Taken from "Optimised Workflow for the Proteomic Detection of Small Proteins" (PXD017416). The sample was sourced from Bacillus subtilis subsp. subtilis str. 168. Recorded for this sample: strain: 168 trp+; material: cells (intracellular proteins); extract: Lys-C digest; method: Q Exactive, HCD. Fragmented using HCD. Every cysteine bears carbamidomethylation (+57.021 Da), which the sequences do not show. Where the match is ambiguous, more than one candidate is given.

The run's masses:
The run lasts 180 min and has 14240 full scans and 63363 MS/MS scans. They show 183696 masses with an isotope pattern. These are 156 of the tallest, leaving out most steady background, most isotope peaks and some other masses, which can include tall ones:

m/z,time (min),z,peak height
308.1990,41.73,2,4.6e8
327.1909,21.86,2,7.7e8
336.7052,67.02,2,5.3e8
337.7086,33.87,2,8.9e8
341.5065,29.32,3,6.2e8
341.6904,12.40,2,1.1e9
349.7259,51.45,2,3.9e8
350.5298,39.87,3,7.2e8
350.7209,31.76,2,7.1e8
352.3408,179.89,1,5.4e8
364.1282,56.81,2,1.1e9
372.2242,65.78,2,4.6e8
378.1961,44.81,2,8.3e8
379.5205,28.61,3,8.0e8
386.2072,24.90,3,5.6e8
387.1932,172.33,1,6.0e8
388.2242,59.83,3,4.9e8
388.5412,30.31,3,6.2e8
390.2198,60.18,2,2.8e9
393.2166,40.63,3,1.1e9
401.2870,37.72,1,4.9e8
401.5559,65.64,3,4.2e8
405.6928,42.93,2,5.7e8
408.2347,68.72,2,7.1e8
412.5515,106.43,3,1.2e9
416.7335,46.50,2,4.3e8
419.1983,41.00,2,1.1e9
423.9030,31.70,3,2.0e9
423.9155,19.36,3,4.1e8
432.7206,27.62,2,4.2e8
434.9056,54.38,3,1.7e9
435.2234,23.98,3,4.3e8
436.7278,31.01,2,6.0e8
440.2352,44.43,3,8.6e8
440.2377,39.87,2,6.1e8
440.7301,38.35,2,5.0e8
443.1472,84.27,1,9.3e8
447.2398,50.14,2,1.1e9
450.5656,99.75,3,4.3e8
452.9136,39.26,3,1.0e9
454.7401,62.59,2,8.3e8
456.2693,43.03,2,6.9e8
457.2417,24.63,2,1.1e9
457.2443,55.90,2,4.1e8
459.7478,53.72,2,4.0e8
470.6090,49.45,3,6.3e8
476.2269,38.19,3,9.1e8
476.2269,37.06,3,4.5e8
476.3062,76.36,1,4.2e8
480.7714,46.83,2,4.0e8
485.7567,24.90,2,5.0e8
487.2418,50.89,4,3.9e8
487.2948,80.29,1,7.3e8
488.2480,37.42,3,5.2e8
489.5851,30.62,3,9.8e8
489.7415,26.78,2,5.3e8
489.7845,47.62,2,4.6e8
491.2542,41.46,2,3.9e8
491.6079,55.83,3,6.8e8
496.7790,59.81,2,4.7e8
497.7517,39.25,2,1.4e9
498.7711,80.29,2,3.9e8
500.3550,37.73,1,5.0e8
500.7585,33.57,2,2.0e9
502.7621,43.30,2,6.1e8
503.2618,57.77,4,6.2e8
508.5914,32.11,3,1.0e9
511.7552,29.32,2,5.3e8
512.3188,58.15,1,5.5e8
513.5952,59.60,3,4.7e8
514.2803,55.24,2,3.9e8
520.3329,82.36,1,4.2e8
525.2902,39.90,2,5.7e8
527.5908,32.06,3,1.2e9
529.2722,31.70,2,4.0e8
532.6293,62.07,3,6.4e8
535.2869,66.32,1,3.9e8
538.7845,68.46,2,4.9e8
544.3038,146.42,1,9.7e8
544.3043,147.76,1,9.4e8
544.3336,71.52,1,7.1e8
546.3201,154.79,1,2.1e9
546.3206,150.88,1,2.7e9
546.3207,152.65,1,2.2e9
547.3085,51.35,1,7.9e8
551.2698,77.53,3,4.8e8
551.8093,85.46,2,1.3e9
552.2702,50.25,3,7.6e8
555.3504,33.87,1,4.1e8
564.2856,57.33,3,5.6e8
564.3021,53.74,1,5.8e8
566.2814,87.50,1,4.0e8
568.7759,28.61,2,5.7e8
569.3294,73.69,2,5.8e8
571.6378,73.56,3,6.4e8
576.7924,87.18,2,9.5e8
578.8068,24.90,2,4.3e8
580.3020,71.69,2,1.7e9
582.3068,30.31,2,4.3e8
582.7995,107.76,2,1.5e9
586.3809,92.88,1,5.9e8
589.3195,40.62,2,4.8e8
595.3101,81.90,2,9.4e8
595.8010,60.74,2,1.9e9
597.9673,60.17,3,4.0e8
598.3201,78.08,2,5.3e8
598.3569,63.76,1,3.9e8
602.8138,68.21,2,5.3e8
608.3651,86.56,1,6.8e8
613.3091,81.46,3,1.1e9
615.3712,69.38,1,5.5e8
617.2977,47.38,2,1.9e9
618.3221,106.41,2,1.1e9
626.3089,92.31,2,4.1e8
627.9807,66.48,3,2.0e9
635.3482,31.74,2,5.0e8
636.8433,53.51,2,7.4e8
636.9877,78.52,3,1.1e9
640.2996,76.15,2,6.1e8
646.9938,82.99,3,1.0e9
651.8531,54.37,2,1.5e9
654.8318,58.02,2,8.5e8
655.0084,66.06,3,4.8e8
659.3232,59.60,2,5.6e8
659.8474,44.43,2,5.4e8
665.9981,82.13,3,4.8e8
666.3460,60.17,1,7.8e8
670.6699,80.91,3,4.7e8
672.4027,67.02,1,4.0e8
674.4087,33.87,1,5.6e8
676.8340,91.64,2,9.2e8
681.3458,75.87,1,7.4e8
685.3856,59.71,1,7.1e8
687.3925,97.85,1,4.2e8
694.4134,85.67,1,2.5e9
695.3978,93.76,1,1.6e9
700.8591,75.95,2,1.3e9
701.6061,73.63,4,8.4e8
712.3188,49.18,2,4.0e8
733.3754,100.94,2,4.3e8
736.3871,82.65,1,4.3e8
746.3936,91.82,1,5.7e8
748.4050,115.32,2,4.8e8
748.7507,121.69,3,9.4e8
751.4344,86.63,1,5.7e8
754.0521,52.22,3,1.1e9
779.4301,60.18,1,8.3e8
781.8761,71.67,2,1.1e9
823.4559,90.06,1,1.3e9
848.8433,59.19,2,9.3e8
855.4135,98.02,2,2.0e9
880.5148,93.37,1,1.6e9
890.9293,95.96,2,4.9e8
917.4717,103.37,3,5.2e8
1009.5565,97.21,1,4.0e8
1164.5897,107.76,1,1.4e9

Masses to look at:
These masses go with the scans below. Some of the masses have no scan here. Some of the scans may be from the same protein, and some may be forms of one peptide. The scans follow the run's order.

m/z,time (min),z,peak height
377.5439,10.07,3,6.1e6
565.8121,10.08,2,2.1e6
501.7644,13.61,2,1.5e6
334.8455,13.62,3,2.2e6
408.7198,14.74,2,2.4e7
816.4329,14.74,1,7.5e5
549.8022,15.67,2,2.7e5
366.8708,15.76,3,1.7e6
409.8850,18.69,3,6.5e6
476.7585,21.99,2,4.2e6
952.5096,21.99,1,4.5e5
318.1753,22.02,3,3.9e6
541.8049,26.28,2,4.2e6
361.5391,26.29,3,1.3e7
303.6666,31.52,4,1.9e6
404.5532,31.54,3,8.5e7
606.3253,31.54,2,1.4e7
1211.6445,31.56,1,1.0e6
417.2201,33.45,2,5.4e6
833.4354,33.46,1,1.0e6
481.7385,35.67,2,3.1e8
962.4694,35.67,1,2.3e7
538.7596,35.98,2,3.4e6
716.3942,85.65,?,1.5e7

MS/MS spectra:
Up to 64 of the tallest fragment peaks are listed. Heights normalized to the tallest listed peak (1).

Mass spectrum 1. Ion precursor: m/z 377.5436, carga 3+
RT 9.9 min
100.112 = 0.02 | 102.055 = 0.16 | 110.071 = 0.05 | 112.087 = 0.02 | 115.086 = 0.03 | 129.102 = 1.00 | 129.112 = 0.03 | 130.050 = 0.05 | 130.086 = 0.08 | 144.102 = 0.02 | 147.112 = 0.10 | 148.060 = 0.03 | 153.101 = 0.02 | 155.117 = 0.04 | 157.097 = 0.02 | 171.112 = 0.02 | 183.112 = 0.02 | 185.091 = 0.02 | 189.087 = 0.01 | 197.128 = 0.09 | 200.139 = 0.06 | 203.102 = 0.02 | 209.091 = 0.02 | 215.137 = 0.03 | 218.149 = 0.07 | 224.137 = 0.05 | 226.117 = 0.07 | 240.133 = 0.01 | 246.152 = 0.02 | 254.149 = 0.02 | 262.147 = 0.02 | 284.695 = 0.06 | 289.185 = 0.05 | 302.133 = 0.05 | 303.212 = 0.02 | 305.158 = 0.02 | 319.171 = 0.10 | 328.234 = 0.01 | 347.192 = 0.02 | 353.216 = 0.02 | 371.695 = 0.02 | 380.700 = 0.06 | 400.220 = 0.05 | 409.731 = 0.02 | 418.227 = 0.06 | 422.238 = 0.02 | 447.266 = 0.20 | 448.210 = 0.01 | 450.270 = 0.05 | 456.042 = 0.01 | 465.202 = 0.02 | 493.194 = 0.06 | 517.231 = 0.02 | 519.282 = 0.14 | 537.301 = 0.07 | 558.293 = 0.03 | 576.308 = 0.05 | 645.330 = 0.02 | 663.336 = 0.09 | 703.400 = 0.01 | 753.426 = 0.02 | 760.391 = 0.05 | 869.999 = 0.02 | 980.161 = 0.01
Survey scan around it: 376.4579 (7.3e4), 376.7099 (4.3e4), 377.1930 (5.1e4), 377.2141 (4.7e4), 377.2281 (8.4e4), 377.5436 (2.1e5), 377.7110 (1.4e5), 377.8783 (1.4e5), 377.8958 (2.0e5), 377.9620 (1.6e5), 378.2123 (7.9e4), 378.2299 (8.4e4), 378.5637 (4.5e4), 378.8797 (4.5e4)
Suggested sequence: ELKPSEGSRK - 99%
Protein: Large ribosomal subunit protein uL15 (rplO, P19946)
Fragment ions:
102.055 → a1
112.087 → imm. R-NH3
129.102 → y1-H2O
129.112 → imm. R
130.086 → y1-NH3
147.112 → y1
215.137 → a2
224.137 → y4^2
303.212 → y2
353.216 → b3-H2O
371.695 → y7-H2O^2
380.700 → y7^2
447.266 → y4
450.270 → b4-H2O
537.301 → b5-H2O
558.293 → y5-H2O
576.308 → y5
645.330 → y6-H2O
663.336 → y6
760.391 → y7

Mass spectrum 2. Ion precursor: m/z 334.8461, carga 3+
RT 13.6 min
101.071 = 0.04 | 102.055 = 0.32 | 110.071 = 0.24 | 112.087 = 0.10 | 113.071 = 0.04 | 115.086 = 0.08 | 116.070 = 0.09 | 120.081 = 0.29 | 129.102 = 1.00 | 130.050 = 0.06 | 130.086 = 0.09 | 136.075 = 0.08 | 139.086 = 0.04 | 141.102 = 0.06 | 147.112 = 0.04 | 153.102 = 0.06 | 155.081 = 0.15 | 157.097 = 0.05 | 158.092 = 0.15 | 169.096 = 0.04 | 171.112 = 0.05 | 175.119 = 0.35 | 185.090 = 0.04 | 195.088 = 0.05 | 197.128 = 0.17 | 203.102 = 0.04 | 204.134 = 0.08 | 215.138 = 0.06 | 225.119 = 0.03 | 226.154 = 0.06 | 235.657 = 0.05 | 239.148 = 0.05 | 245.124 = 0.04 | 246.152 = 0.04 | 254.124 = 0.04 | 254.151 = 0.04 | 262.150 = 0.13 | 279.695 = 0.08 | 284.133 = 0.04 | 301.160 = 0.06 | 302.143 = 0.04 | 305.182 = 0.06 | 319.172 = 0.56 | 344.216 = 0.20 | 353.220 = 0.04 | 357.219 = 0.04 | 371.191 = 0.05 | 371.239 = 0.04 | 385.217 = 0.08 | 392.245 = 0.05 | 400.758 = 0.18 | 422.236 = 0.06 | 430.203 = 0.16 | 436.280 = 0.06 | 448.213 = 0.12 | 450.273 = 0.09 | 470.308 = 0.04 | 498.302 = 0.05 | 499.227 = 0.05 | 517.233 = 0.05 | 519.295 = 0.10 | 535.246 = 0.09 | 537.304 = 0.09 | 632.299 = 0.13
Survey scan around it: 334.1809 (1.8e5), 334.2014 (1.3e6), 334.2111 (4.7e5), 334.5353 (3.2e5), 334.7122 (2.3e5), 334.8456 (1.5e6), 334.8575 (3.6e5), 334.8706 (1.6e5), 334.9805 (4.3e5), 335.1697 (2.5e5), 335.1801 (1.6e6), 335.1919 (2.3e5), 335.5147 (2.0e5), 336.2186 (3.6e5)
Against scan 1, this peptide measures about 128.09 Da lighter. Shifted by that mass: scan 1's y2 to 175.119 (y1 here), y4 to 319.172 (y3 here), y5 to 448.213 (y4 here), y6 to 535.246 (y5 here), y7 to 632.299 (y6 here).
Suggested sequence: ELKPSEGSR - 99%
Protein: Large ribosomal subunit protein uL15 (rplO, P19946)
Fragment ions:
102.055 → a1
112.087 → imm. R-NH3
158.092 → y1-NH3
175.119 → y1
215.138 → a2
245.124 → y2-NH3
262.150 → y2
301.160 → y3-H2O
302.143 → y3-NH3
319.172 → y3
353.220 → b3-H2O
371.191 → b7^2
430.203 → y4-H2O
448.213 → y4
450.273 → b4-H2O
517.233 → y5-H2O
535.246 → y5
537.304 → b5-H2O
632.299 → y6

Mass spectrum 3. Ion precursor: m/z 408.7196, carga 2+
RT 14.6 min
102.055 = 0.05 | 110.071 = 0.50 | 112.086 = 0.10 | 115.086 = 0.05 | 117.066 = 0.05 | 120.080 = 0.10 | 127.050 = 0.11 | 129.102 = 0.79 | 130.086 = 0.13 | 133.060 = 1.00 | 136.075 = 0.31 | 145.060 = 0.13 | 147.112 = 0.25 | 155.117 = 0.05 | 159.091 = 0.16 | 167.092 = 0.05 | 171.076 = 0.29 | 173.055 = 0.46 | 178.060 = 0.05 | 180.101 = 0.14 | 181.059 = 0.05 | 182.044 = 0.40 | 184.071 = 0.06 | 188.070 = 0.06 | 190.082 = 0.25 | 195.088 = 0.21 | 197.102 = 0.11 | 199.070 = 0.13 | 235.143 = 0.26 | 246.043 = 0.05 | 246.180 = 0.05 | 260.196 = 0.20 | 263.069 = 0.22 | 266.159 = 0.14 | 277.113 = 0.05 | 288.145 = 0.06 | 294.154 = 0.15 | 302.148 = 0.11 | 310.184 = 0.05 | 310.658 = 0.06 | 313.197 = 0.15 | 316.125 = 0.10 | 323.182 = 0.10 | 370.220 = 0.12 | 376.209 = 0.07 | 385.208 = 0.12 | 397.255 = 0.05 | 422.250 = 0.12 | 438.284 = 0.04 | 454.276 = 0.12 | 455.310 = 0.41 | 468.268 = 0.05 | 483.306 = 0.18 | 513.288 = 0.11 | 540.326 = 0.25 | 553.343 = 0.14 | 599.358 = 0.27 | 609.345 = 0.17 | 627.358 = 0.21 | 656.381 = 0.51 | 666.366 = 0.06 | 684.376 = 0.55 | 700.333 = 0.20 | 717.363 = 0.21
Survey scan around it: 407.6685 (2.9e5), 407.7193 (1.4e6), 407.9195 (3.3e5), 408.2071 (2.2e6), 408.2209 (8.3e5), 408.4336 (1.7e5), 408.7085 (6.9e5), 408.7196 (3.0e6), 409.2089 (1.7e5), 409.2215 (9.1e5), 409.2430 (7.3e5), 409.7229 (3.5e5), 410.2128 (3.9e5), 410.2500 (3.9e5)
Suggested sequence: VGRGIGSGN - 99%
Protein: Large ribosomal subunit protein uL15 (rplO, P19946)
Fragment ions:
112.086 → imm. R-NH3
117.066 → int. GS-CO
127.050 → int. GS-H2O
129.102 → a2
133.060 → y1
145.060 → int. GS
173.055 → y2-NH3
190.082 → y2
277.113 → y3
313.197 → b3
316.125 → y4-H2O
370.220 → b4
455.310 → a5
483.306 → b5
540.326 → b6
599.358 → a7
609.345 → b7-H2O
627.358 → b7
656.381 → a8
666.366 → b8-H2O
684.376 → b8
700.333 → y8-NH3
717.363 → y8

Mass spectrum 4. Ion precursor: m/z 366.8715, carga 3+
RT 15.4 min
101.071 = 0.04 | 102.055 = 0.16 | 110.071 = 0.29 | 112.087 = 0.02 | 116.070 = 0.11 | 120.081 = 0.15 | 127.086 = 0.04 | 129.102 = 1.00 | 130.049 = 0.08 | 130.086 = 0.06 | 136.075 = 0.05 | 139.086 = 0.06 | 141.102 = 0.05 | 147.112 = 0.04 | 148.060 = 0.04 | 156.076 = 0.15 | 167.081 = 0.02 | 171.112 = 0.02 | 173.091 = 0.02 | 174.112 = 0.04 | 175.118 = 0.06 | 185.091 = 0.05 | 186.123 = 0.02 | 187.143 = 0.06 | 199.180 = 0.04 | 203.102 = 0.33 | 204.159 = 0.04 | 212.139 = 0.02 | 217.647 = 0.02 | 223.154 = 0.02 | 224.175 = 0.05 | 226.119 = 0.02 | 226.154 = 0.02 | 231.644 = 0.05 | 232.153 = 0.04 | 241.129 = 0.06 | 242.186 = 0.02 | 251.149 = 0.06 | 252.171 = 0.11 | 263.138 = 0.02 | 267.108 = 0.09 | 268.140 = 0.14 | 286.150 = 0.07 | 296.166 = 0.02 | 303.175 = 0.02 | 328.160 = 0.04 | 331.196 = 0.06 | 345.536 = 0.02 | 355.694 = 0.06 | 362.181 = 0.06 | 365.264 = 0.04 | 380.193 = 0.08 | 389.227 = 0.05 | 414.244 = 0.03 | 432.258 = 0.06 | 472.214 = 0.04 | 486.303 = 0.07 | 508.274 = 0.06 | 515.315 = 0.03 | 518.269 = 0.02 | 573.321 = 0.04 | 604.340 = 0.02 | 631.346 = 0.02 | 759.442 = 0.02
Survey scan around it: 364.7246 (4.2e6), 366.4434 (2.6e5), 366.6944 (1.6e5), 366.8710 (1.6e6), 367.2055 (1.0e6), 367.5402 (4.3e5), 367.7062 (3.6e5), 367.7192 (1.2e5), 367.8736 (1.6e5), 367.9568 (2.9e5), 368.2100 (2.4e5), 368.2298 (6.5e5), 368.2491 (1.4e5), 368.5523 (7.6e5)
Suggested sequence: M[+15.9949]KLHELKPS - 98%
Protein: Large ribosomal subunit protein uL15 (rplO, P19946)
Fragment ions:
102.055 → imm. E
110.071 → imm. H
185.091 → y2-H2O
203.102 → y2
212.139 → b2-CH4SO
328.160 → b5^2
331.196 → y3
345.536 → p-CH4SO^3
355.694 → y6^2
362.181 → int. LHE-H2O
380.193 → int. LHE
573.321 → y5

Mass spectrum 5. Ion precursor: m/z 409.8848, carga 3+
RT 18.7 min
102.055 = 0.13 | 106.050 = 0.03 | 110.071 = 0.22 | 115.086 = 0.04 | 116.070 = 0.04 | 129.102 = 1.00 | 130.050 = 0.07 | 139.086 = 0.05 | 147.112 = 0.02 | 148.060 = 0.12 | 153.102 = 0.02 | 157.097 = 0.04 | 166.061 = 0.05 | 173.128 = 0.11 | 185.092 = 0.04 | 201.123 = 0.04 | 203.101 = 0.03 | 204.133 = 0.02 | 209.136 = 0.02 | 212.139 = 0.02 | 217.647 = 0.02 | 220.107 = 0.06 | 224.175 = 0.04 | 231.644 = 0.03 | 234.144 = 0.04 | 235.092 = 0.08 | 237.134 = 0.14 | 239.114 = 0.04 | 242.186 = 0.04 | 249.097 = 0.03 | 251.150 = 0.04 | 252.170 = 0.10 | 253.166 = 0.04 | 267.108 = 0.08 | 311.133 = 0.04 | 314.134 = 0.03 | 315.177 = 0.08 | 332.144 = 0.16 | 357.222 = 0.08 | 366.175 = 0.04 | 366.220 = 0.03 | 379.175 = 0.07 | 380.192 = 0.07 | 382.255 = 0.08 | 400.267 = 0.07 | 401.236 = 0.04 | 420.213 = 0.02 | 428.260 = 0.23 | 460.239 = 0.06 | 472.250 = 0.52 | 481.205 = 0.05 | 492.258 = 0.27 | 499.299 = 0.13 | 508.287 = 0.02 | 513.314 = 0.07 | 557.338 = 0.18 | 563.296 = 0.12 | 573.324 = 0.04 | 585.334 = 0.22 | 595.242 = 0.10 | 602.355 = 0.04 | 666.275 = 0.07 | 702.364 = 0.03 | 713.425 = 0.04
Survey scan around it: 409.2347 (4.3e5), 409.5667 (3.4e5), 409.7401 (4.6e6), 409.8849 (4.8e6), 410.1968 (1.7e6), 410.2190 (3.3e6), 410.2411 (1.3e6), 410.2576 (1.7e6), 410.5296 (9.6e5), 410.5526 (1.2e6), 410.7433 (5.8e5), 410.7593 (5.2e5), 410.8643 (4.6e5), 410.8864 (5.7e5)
Against scan 4, this peptide measures about 129.04 Da heavier. Moved by the same mass, divided by the ion's charge: scan 4's y2 to 332.144 (y3 here), y3 to 460.239 (y4 here), y5 to 702.364 (y6 here), y6^2 to 420.213 (y7^2 here).
Suggested sequence: M[+15.9949]KLHELKPSE - 90%
Protein: Large ribosomal subunit protein uL15 (rplO, P19946)
Fragment ions:
102.055 → imm. E
110.071 → imm. H
130.050 → y1-H2O
148.060 → y1
212.139 → b2-CH4SO
235.092 → y2
314.134 → y3-H2O
332.144 → y3
420.213 → y7^2
460.239 → y4
573.324 → y5
702.364 → y6

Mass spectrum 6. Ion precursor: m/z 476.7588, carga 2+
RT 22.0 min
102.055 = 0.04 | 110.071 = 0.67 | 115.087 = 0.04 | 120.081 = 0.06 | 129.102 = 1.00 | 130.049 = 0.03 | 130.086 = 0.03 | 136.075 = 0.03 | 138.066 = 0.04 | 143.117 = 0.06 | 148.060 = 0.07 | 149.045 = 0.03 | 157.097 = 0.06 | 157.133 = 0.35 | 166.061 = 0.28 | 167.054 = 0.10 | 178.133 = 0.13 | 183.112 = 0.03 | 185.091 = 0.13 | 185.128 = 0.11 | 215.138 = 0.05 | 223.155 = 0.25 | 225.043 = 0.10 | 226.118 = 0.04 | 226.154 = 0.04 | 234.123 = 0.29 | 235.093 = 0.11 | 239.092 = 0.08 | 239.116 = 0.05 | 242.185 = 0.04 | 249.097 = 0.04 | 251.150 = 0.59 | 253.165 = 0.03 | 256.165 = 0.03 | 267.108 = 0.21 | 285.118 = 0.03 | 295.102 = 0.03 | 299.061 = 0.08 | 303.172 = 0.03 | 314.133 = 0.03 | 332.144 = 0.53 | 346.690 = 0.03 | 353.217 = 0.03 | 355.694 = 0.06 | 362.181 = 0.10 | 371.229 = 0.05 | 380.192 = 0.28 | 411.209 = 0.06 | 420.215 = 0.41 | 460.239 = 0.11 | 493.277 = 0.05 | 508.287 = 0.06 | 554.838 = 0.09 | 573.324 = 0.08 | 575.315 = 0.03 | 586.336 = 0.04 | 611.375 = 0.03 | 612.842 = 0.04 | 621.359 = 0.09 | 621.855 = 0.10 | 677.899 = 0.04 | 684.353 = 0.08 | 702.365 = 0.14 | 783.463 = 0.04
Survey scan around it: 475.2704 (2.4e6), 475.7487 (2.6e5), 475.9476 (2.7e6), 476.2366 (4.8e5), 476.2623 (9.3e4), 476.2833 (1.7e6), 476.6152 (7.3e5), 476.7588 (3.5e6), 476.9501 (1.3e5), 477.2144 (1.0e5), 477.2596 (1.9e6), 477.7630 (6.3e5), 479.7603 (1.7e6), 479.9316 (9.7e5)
Relative to scan 5, the neutral mass is about 275.13 Da lighter. Shared peaks include scan 5's y1, y2, y3, y4, y5, y6 and y7^2.
Suggested sequence: LHELKPSE - 99%
Protein: Large ribosomal subunit protein uL15 (rplO, P19946)
Fragment ions:
102.055 → imm. E
110.071 → imm. H
130.049 → y1-H2O
148.060 → y1
157.097 → int. PS-CO
185.091 → int. PS
223.155 → a2
226.154 → int. KP
235.093 → y2
242.185 → int. LK
249.097 → int. HE-H2O
251.150 → b2
267.108 → int. HE
314.133 → y3-H2O
332.144 → y3
353.217 → int. ELK-H2O
362.181 → b3-H2O
371.229 → int. ELK
380.192 → b3
411.209 → y7-H2O^2
420.215 → y7^2
460.239 → y4
493.277 → b4
508.287 → int. HELK
573.324 → y5
684.353 → y6-H2O
702.365 → y6

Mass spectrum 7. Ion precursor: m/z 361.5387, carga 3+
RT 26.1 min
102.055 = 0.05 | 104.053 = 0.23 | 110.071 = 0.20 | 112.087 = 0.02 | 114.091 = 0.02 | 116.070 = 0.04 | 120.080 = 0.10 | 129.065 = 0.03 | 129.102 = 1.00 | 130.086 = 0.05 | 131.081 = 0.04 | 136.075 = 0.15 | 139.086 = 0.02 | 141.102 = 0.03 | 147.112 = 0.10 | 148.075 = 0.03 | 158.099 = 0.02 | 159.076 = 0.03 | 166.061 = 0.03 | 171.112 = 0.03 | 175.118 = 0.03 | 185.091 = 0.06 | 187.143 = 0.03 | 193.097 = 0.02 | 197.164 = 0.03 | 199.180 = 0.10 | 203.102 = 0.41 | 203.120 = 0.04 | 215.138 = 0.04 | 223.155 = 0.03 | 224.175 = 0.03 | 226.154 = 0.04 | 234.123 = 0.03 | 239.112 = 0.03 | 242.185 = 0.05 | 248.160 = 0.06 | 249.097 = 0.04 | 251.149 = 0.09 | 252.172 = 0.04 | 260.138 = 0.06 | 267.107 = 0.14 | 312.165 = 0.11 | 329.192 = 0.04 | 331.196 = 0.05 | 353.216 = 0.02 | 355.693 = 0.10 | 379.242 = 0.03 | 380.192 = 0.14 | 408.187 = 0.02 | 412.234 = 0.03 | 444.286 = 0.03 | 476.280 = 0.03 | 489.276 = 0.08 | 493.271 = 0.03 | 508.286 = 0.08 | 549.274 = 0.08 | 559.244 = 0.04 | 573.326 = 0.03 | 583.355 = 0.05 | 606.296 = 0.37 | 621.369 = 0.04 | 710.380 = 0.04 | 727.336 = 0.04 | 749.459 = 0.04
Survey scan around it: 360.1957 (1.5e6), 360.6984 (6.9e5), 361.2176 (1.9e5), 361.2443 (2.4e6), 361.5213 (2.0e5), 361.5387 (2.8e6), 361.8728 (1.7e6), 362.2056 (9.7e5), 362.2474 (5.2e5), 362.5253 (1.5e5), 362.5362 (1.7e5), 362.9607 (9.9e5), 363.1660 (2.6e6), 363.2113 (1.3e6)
Relative to scan 4, the neutral mass is about 16.00 Da lighter. The peaks in common include scan 4's y2, y3, y5 and y6^2.
Suggested sequence: MKLHELKPS - 99%
Protein: Large ribosomal subunit protein uL15 (rplO, P19946)
Fragment ions:
102.055 → imm. E
104.053 → imm. M
110.071 → imm. H
185.091 → y2-H2O
203.102 → y2
260.138 → b2
331.196 → y3
355.693 → y6^2
379.242 → int. KLH
380.192 → int. LHE
412.234 → y7^2
444.286 → y4
476.280 → y8^2
489.276 → b8^2
493.271 → int. LHEL
508.286 → int. KLHE
573.326 → y5
710.380 → y6

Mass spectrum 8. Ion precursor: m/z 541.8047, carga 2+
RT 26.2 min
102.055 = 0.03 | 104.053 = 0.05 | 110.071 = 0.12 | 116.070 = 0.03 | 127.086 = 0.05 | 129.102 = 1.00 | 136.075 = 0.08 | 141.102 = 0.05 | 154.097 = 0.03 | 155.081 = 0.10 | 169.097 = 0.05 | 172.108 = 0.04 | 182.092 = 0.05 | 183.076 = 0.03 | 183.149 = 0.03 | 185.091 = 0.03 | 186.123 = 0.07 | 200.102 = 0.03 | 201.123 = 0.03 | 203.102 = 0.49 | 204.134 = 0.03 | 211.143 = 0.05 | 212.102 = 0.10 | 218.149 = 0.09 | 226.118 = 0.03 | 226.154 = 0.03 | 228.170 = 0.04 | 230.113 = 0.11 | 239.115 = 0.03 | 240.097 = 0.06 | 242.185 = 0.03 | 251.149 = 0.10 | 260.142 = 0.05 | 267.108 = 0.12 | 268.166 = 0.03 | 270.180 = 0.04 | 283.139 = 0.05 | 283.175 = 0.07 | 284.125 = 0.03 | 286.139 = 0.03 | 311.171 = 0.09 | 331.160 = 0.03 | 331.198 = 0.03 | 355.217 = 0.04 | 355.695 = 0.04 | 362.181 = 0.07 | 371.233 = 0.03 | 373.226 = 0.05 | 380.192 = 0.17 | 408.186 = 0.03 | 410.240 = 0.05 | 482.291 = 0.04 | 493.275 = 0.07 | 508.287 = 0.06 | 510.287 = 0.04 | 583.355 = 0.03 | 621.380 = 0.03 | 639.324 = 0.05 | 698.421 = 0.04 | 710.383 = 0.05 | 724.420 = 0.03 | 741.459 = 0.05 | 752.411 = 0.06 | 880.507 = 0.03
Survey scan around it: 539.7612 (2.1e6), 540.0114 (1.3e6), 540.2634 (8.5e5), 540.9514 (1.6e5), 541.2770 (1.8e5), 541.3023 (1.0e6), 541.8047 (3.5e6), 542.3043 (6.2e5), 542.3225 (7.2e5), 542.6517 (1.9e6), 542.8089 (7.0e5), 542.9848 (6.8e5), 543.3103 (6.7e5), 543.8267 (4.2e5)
The same neutral mass as scan 7, at another charge and at about the same time. Recurring here: scan 7's b2, y2, y3, y6 and y6^2.
Suggested sequence: MKLHELKPS - 98%
Protein: Large ribosomal subunit protein uL15 (rplO, P19946)
Fragment ions:
102.055 → imm. E
104.053 → imm. M
110.071 → imm. H
185.091 → y2-H2O
203.102 → y2
260.142 → b2
331.198 → y3
355.217 → b3-H2O
355.695 → y6^2
362.181 → int. LHE-H2O
373.226 → b3
380.192 → int. LHE
482.291 → a4
493.275 → int. LHEL
508.287 → int. KLHE
510.287 → b4
639.324 → b5
710.383 → y6
724.420 → a6
752.411 → b6
880.507 → b7

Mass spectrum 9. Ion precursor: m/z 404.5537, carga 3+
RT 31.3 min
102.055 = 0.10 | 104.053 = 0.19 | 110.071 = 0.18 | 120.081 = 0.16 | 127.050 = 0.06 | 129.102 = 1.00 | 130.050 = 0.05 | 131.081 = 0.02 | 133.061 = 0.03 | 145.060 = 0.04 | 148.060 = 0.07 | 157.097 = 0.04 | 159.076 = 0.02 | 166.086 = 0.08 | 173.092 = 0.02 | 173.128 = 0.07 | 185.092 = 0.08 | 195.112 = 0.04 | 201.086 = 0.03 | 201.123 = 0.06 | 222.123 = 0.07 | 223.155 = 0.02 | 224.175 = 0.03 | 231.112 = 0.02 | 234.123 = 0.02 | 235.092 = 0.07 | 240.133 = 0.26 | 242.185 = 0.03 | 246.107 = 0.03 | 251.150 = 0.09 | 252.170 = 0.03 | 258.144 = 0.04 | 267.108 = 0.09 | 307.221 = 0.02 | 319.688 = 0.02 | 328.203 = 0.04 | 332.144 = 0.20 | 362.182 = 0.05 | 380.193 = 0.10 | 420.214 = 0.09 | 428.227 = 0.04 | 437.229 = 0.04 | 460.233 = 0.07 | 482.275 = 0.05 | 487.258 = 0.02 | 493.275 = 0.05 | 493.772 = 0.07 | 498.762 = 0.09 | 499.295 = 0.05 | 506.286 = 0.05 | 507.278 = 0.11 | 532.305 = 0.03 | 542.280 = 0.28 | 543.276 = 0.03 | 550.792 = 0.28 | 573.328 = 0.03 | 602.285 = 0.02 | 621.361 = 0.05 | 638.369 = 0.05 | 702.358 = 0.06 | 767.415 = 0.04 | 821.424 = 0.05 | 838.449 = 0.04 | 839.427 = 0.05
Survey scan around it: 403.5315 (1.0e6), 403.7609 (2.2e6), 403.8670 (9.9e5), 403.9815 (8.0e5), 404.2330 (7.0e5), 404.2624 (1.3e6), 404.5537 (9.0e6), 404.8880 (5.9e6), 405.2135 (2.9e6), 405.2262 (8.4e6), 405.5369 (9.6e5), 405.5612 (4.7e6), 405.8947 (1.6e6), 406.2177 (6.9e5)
Relative to scan 5, this peptide measures about 15.99 Da lighter. The peaks in common include scan 5's y1, y2, y3, y4, y5, y6 and y7^2.
Suggested sequence: MKLHELKPSE - 95%
Protein: Large ribosomal subunit protein uL15 (rplO, P19946)
Fragment ions:
102.055 → imm. E
104.053 → imm. M
110.071 → imm. H
130.050 → y1-H2O
148.060 → y1
235.092 → y2
332.144 → y3
362.182 → int. LHE-H2O
380.193 → int. LHE
420.214 → y7^2
460.233 → y4
493.275 → int. LHEL
573.328 → y5
702.358 → y6
821.424 → y7-H2O
839.427 → y7

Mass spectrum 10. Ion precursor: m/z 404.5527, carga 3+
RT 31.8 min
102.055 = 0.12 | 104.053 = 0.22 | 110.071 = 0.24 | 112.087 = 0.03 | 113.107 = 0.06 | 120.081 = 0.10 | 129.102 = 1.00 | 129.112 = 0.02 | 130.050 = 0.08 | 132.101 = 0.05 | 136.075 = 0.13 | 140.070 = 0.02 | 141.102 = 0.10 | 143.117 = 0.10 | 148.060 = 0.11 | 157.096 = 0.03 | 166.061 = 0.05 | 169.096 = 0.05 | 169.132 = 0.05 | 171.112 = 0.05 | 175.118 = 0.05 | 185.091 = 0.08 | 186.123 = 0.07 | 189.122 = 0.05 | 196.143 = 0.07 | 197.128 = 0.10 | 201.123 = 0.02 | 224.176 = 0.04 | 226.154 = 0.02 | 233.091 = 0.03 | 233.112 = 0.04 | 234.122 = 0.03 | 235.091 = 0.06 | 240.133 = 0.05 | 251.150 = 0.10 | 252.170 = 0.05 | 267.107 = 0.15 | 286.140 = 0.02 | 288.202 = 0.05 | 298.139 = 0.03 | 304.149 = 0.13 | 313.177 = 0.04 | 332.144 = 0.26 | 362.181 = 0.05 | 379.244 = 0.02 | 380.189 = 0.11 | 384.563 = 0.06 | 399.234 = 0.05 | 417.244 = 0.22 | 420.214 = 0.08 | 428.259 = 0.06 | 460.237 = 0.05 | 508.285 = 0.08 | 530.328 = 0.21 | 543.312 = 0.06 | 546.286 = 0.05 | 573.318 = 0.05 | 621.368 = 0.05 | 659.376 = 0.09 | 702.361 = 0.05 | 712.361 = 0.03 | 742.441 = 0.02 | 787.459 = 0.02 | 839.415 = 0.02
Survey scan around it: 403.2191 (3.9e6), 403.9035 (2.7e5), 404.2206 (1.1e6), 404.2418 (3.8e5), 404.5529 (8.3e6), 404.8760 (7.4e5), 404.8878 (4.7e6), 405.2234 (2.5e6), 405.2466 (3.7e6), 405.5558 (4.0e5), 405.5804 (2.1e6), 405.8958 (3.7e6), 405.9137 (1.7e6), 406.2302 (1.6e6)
Same precursor as scan 9. Recurring here: that scan's y1, y2, y3, y4, y5, y6, y7 and y7^2.
Suggested sequence: MKLHELKPSE - 99%
Protein: Large ribosomal subunit protein uL15 (rplO, P19946)
Fragment ions:
102.055 → imm. E
104.053 → imm. M
110.071 → imm. H
130.050 → y1-H2O
148.060 → y1
235.091 → y2
332.144 → y3
362.181 → int. LHE-H2O
379.244 → int. KLH
380.189 → int. LHE
420.214 → y7^2
460.237 → y4
508.285 → int. KLHE
573.318 → y5
702.361 → y6
839.415 → y7

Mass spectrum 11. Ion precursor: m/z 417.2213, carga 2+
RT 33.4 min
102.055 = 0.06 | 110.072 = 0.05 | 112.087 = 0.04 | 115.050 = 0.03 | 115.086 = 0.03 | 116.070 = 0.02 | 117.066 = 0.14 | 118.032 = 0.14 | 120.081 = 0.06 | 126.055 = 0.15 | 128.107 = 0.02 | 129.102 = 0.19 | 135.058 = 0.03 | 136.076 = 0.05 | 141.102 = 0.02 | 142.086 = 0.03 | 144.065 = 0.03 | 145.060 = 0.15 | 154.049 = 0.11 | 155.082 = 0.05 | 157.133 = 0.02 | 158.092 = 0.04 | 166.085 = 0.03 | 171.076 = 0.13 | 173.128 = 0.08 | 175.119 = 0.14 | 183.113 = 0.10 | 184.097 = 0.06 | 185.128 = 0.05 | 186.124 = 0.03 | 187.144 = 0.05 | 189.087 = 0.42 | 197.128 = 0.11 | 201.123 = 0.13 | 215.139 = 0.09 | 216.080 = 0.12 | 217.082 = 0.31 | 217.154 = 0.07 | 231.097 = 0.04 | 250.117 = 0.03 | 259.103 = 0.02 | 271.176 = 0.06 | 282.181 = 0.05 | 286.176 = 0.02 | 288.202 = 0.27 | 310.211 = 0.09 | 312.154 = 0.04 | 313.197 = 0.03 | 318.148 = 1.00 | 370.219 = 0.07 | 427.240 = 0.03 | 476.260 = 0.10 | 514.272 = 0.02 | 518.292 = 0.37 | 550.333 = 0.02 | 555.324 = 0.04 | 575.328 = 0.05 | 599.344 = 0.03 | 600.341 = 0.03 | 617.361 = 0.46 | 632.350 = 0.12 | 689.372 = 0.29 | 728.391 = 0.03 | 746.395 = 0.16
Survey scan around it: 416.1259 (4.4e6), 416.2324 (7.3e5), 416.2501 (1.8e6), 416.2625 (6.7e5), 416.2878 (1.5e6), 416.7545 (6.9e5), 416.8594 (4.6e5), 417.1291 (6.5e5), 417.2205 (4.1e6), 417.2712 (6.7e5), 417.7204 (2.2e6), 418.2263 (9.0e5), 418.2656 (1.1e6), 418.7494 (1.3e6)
Suggested sequence: SGGGVRPGF - 90% / SEVTELR - 5%
Protein: Large ribosomal subunit protein uL15 (rplO, P19946)
Fragment ions (top candidate):
112.087 → imm. R-NH3
117.066 → a2
120.081 → imm. F
145.060 → b2
166.085 → y1
259.103 → b4
476.260 → y4
514.272 → b6
575.328 → y5
632.350 → y6
689.372 → y7
746.395 → y8

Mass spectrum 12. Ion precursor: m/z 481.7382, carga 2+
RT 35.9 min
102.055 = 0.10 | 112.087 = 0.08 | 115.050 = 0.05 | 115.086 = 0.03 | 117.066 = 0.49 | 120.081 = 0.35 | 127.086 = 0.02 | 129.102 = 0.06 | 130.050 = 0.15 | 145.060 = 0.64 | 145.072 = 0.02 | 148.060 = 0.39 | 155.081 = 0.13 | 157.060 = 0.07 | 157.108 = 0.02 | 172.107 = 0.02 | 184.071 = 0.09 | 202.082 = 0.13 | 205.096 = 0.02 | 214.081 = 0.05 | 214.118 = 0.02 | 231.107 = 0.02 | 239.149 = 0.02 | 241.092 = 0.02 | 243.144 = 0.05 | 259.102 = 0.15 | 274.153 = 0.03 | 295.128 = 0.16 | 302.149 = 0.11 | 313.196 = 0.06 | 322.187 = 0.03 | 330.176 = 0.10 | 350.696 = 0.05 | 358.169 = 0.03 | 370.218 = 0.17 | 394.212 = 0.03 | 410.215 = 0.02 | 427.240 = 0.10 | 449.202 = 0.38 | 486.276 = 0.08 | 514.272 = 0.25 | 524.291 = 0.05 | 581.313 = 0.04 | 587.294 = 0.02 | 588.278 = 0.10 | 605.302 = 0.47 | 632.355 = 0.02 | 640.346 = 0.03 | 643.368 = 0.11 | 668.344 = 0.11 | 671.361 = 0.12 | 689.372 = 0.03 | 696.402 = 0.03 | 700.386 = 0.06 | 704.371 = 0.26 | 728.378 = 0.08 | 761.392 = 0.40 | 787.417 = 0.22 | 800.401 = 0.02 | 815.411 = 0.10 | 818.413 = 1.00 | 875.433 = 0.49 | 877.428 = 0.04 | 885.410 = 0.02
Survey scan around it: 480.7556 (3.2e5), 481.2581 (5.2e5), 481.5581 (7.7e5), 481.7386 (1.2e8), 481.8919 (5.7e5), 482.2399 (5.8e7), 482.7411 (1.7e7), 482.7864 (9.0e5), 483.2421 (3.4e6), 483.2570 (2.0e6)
Against scan 11, this peptide measures about 129.03 Da heavier. The peaks in common include scan 11's b2, b4 and b6. Moved by the same mass: scan 11's y1 to 295.128 (y2 here), y4 to 605.302 (y5 here), y5 to 704.371 (y6 here), y6 to 761.392 (y7 here), y7 to 818.413 (y8 here).
Suggested sequence: SGGGVRPGFE - 99%
Protein: Large ribosomal subunit protein uL15 (rplO, P19946)
Fragment ions:
102.055 → imm. E
112.087 → imm. R-NH3
115.050 → int. GG
117.066 → a2
120.081 → imm. F
127.086 → int. PG-CO
130.050 → y1-H2O
145.060 → b2
148.060 → y1
155.081 → int. PG
184.071 → b3-H2O
202.082 → b3
205.096 → int. GF
214.118 → int. GGV
231.107 → a4
241.092 → b4-H2O
259.102 → b4
295.128 → y2
302.149 → int. PGF
313.196 → int. GVR
330.176 → a5
358.169 → b5
370.218 → int. GGVR
449.202 → y4
486.276 → a6
514.272 → b6
587.294 → y5-H2O
588.278 → y5-NH3
605.302 → y5
668.344 → b8
704.371 → y6
761.392 → y7
787.417 → a9
800.401 → y8-H2O
815.411 → b9
818.413 → y8
875.433 → y9

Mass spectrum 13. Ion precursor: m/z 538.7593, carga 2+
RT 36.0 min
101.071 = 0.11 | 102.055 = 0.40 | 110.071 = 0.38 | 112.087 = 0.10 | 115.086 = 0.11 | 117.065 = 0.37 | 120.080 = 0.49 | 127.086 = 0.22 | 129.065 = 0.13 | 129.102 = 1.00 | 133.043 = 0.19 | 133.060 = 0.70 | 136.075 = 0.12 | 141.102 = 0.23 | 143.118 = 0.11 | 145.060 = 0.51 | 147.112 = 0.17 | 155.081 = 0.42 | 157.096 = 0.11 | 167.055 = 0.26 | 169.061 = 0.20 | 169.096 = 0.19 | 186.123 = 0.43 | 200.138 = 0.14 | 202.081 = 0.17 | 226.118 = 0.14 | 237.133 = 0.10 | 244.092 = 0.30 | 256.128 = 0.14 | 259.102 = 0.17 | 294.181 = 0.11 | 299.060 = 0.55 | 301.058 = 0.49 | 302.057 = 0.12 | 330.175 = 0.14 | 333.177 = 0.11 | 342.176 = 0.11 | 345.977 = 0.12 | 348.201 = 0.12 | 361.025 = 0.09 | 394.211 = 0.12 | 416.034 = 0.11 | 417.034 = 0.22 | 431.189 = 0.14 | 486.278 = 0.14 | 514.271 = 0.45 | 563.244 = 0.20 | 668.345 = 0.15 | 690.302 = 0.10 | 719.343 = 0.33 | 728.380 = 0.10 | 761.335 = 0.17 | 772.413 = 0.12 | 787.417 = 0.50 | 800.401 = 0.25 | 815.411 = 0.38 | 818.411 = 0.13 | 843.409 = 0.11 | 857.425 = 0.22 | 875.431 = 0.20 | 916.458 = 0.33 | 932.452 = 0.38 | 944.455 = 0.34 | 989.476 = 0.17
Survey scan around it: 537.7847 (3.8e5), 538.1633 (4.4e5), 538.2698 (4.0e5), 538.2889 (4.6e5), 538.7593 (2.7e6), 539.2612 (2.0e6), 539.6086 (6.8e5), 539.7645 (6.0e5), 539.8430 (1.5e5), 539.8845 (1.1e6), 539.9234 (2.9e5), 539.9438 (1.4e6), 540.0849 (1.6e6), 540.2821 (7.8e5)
Compared with scan 12, the neutral mass is about 114.04 Da heavier. The peaks in common include scan 12's b2, b3, b4, b6, b8 and b9. Moved by the same mass: scan 12's y4 to 563.244 (y6 here), y5 to 719.343 (y7 here), y6 to 818.411 (y8 here), y7 to 875.431 (y9 here), y8 to 932.452 (y10 here).
Suggested sequence: SGGGVRPGFEGG - 99%
Protein: Large ribosomal subunit protein uL15 (rplO, P19946)
Fragment ions:
102.055 → imm. E
112.087 → imm. R-NH3
117.065 → a2
120.080 → imm. F
133.060 → y2
145.060 → b2
202.081 → b3
244.092 → y3-H2O
259.102 → b4
431.189 → int. PGFE
486.278 → a6
514.271 → b6
563.244 → y6
668.345 → b8
719.343 → y7
787.417 → a9
800.401 → y8-H2O
815.411 → b9
818.411 → y8
857.425 → y9-H2O
875.431 → y9
916.458 → a10
932.452 → y10
944.455 → b10
989.476 → y11

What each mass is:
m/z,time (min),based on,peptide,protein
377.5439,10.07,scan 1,ELKPSEGSRK,rplO
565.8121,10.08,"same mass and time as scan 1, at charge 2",ELKPSEGSRK,rplO
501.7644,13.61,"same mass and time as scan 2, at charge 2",ELKPSEGSR,rplO
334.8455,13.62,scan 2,ELKPSEGSR,rplO
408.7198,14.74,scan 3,VGRGIGSGN,rplO
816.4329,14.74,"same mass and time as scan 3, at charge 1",VGRGIGSGN,rplO
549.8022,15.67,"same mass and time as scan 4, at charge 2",M[+15.9949]KLHELKPS,rplO
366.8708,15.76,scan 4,M[+15.9949]KLHELKPS,rplO
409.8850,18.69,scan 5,M[+15.9949]KLHELKPSE,rplO
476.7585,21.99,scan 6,LHELKPSE,rplO
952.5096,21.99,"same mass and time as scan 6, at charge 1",LHELKPSE,rplO
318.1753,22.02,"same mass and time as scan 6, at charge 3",LHELKPSE,rplO
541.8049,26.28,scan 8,MKLHELKPS,rplO
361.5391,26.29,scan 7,MKLHELKPS,rplO
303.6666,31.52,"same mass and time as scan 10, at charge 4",MKLHELKPSE,rplO
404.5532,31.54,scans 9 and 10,MKLHELKPSE,rplO
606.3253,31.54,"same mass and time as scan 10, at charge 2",MKLHELKPSE,rplO
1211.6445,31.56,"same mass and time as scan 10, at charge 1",MKLHELKPSE,rplO
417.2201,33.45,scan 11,SGGGVRPGF,rplO
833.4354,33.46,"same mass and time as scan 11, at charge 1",SGGGVRPGF,rplO
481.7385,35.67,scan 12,SGGGVRPGFE,rplO
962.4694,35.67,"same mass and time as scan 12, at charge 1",SGGGVRPGFE,rplO
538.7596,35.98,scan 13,SGGGVRPGFEGG,rplO
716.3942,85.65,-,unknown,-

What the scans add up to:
- Scans 1, 2, 3, 4, 5, 6, 7, 8, 9, 10, 11, 12 and 13: 9 peptides of Large ribosomal subunit protein uL15 (rplO, P19946). These scans cover residues 1-14, 19-27 and 42-53 of its 146 residues.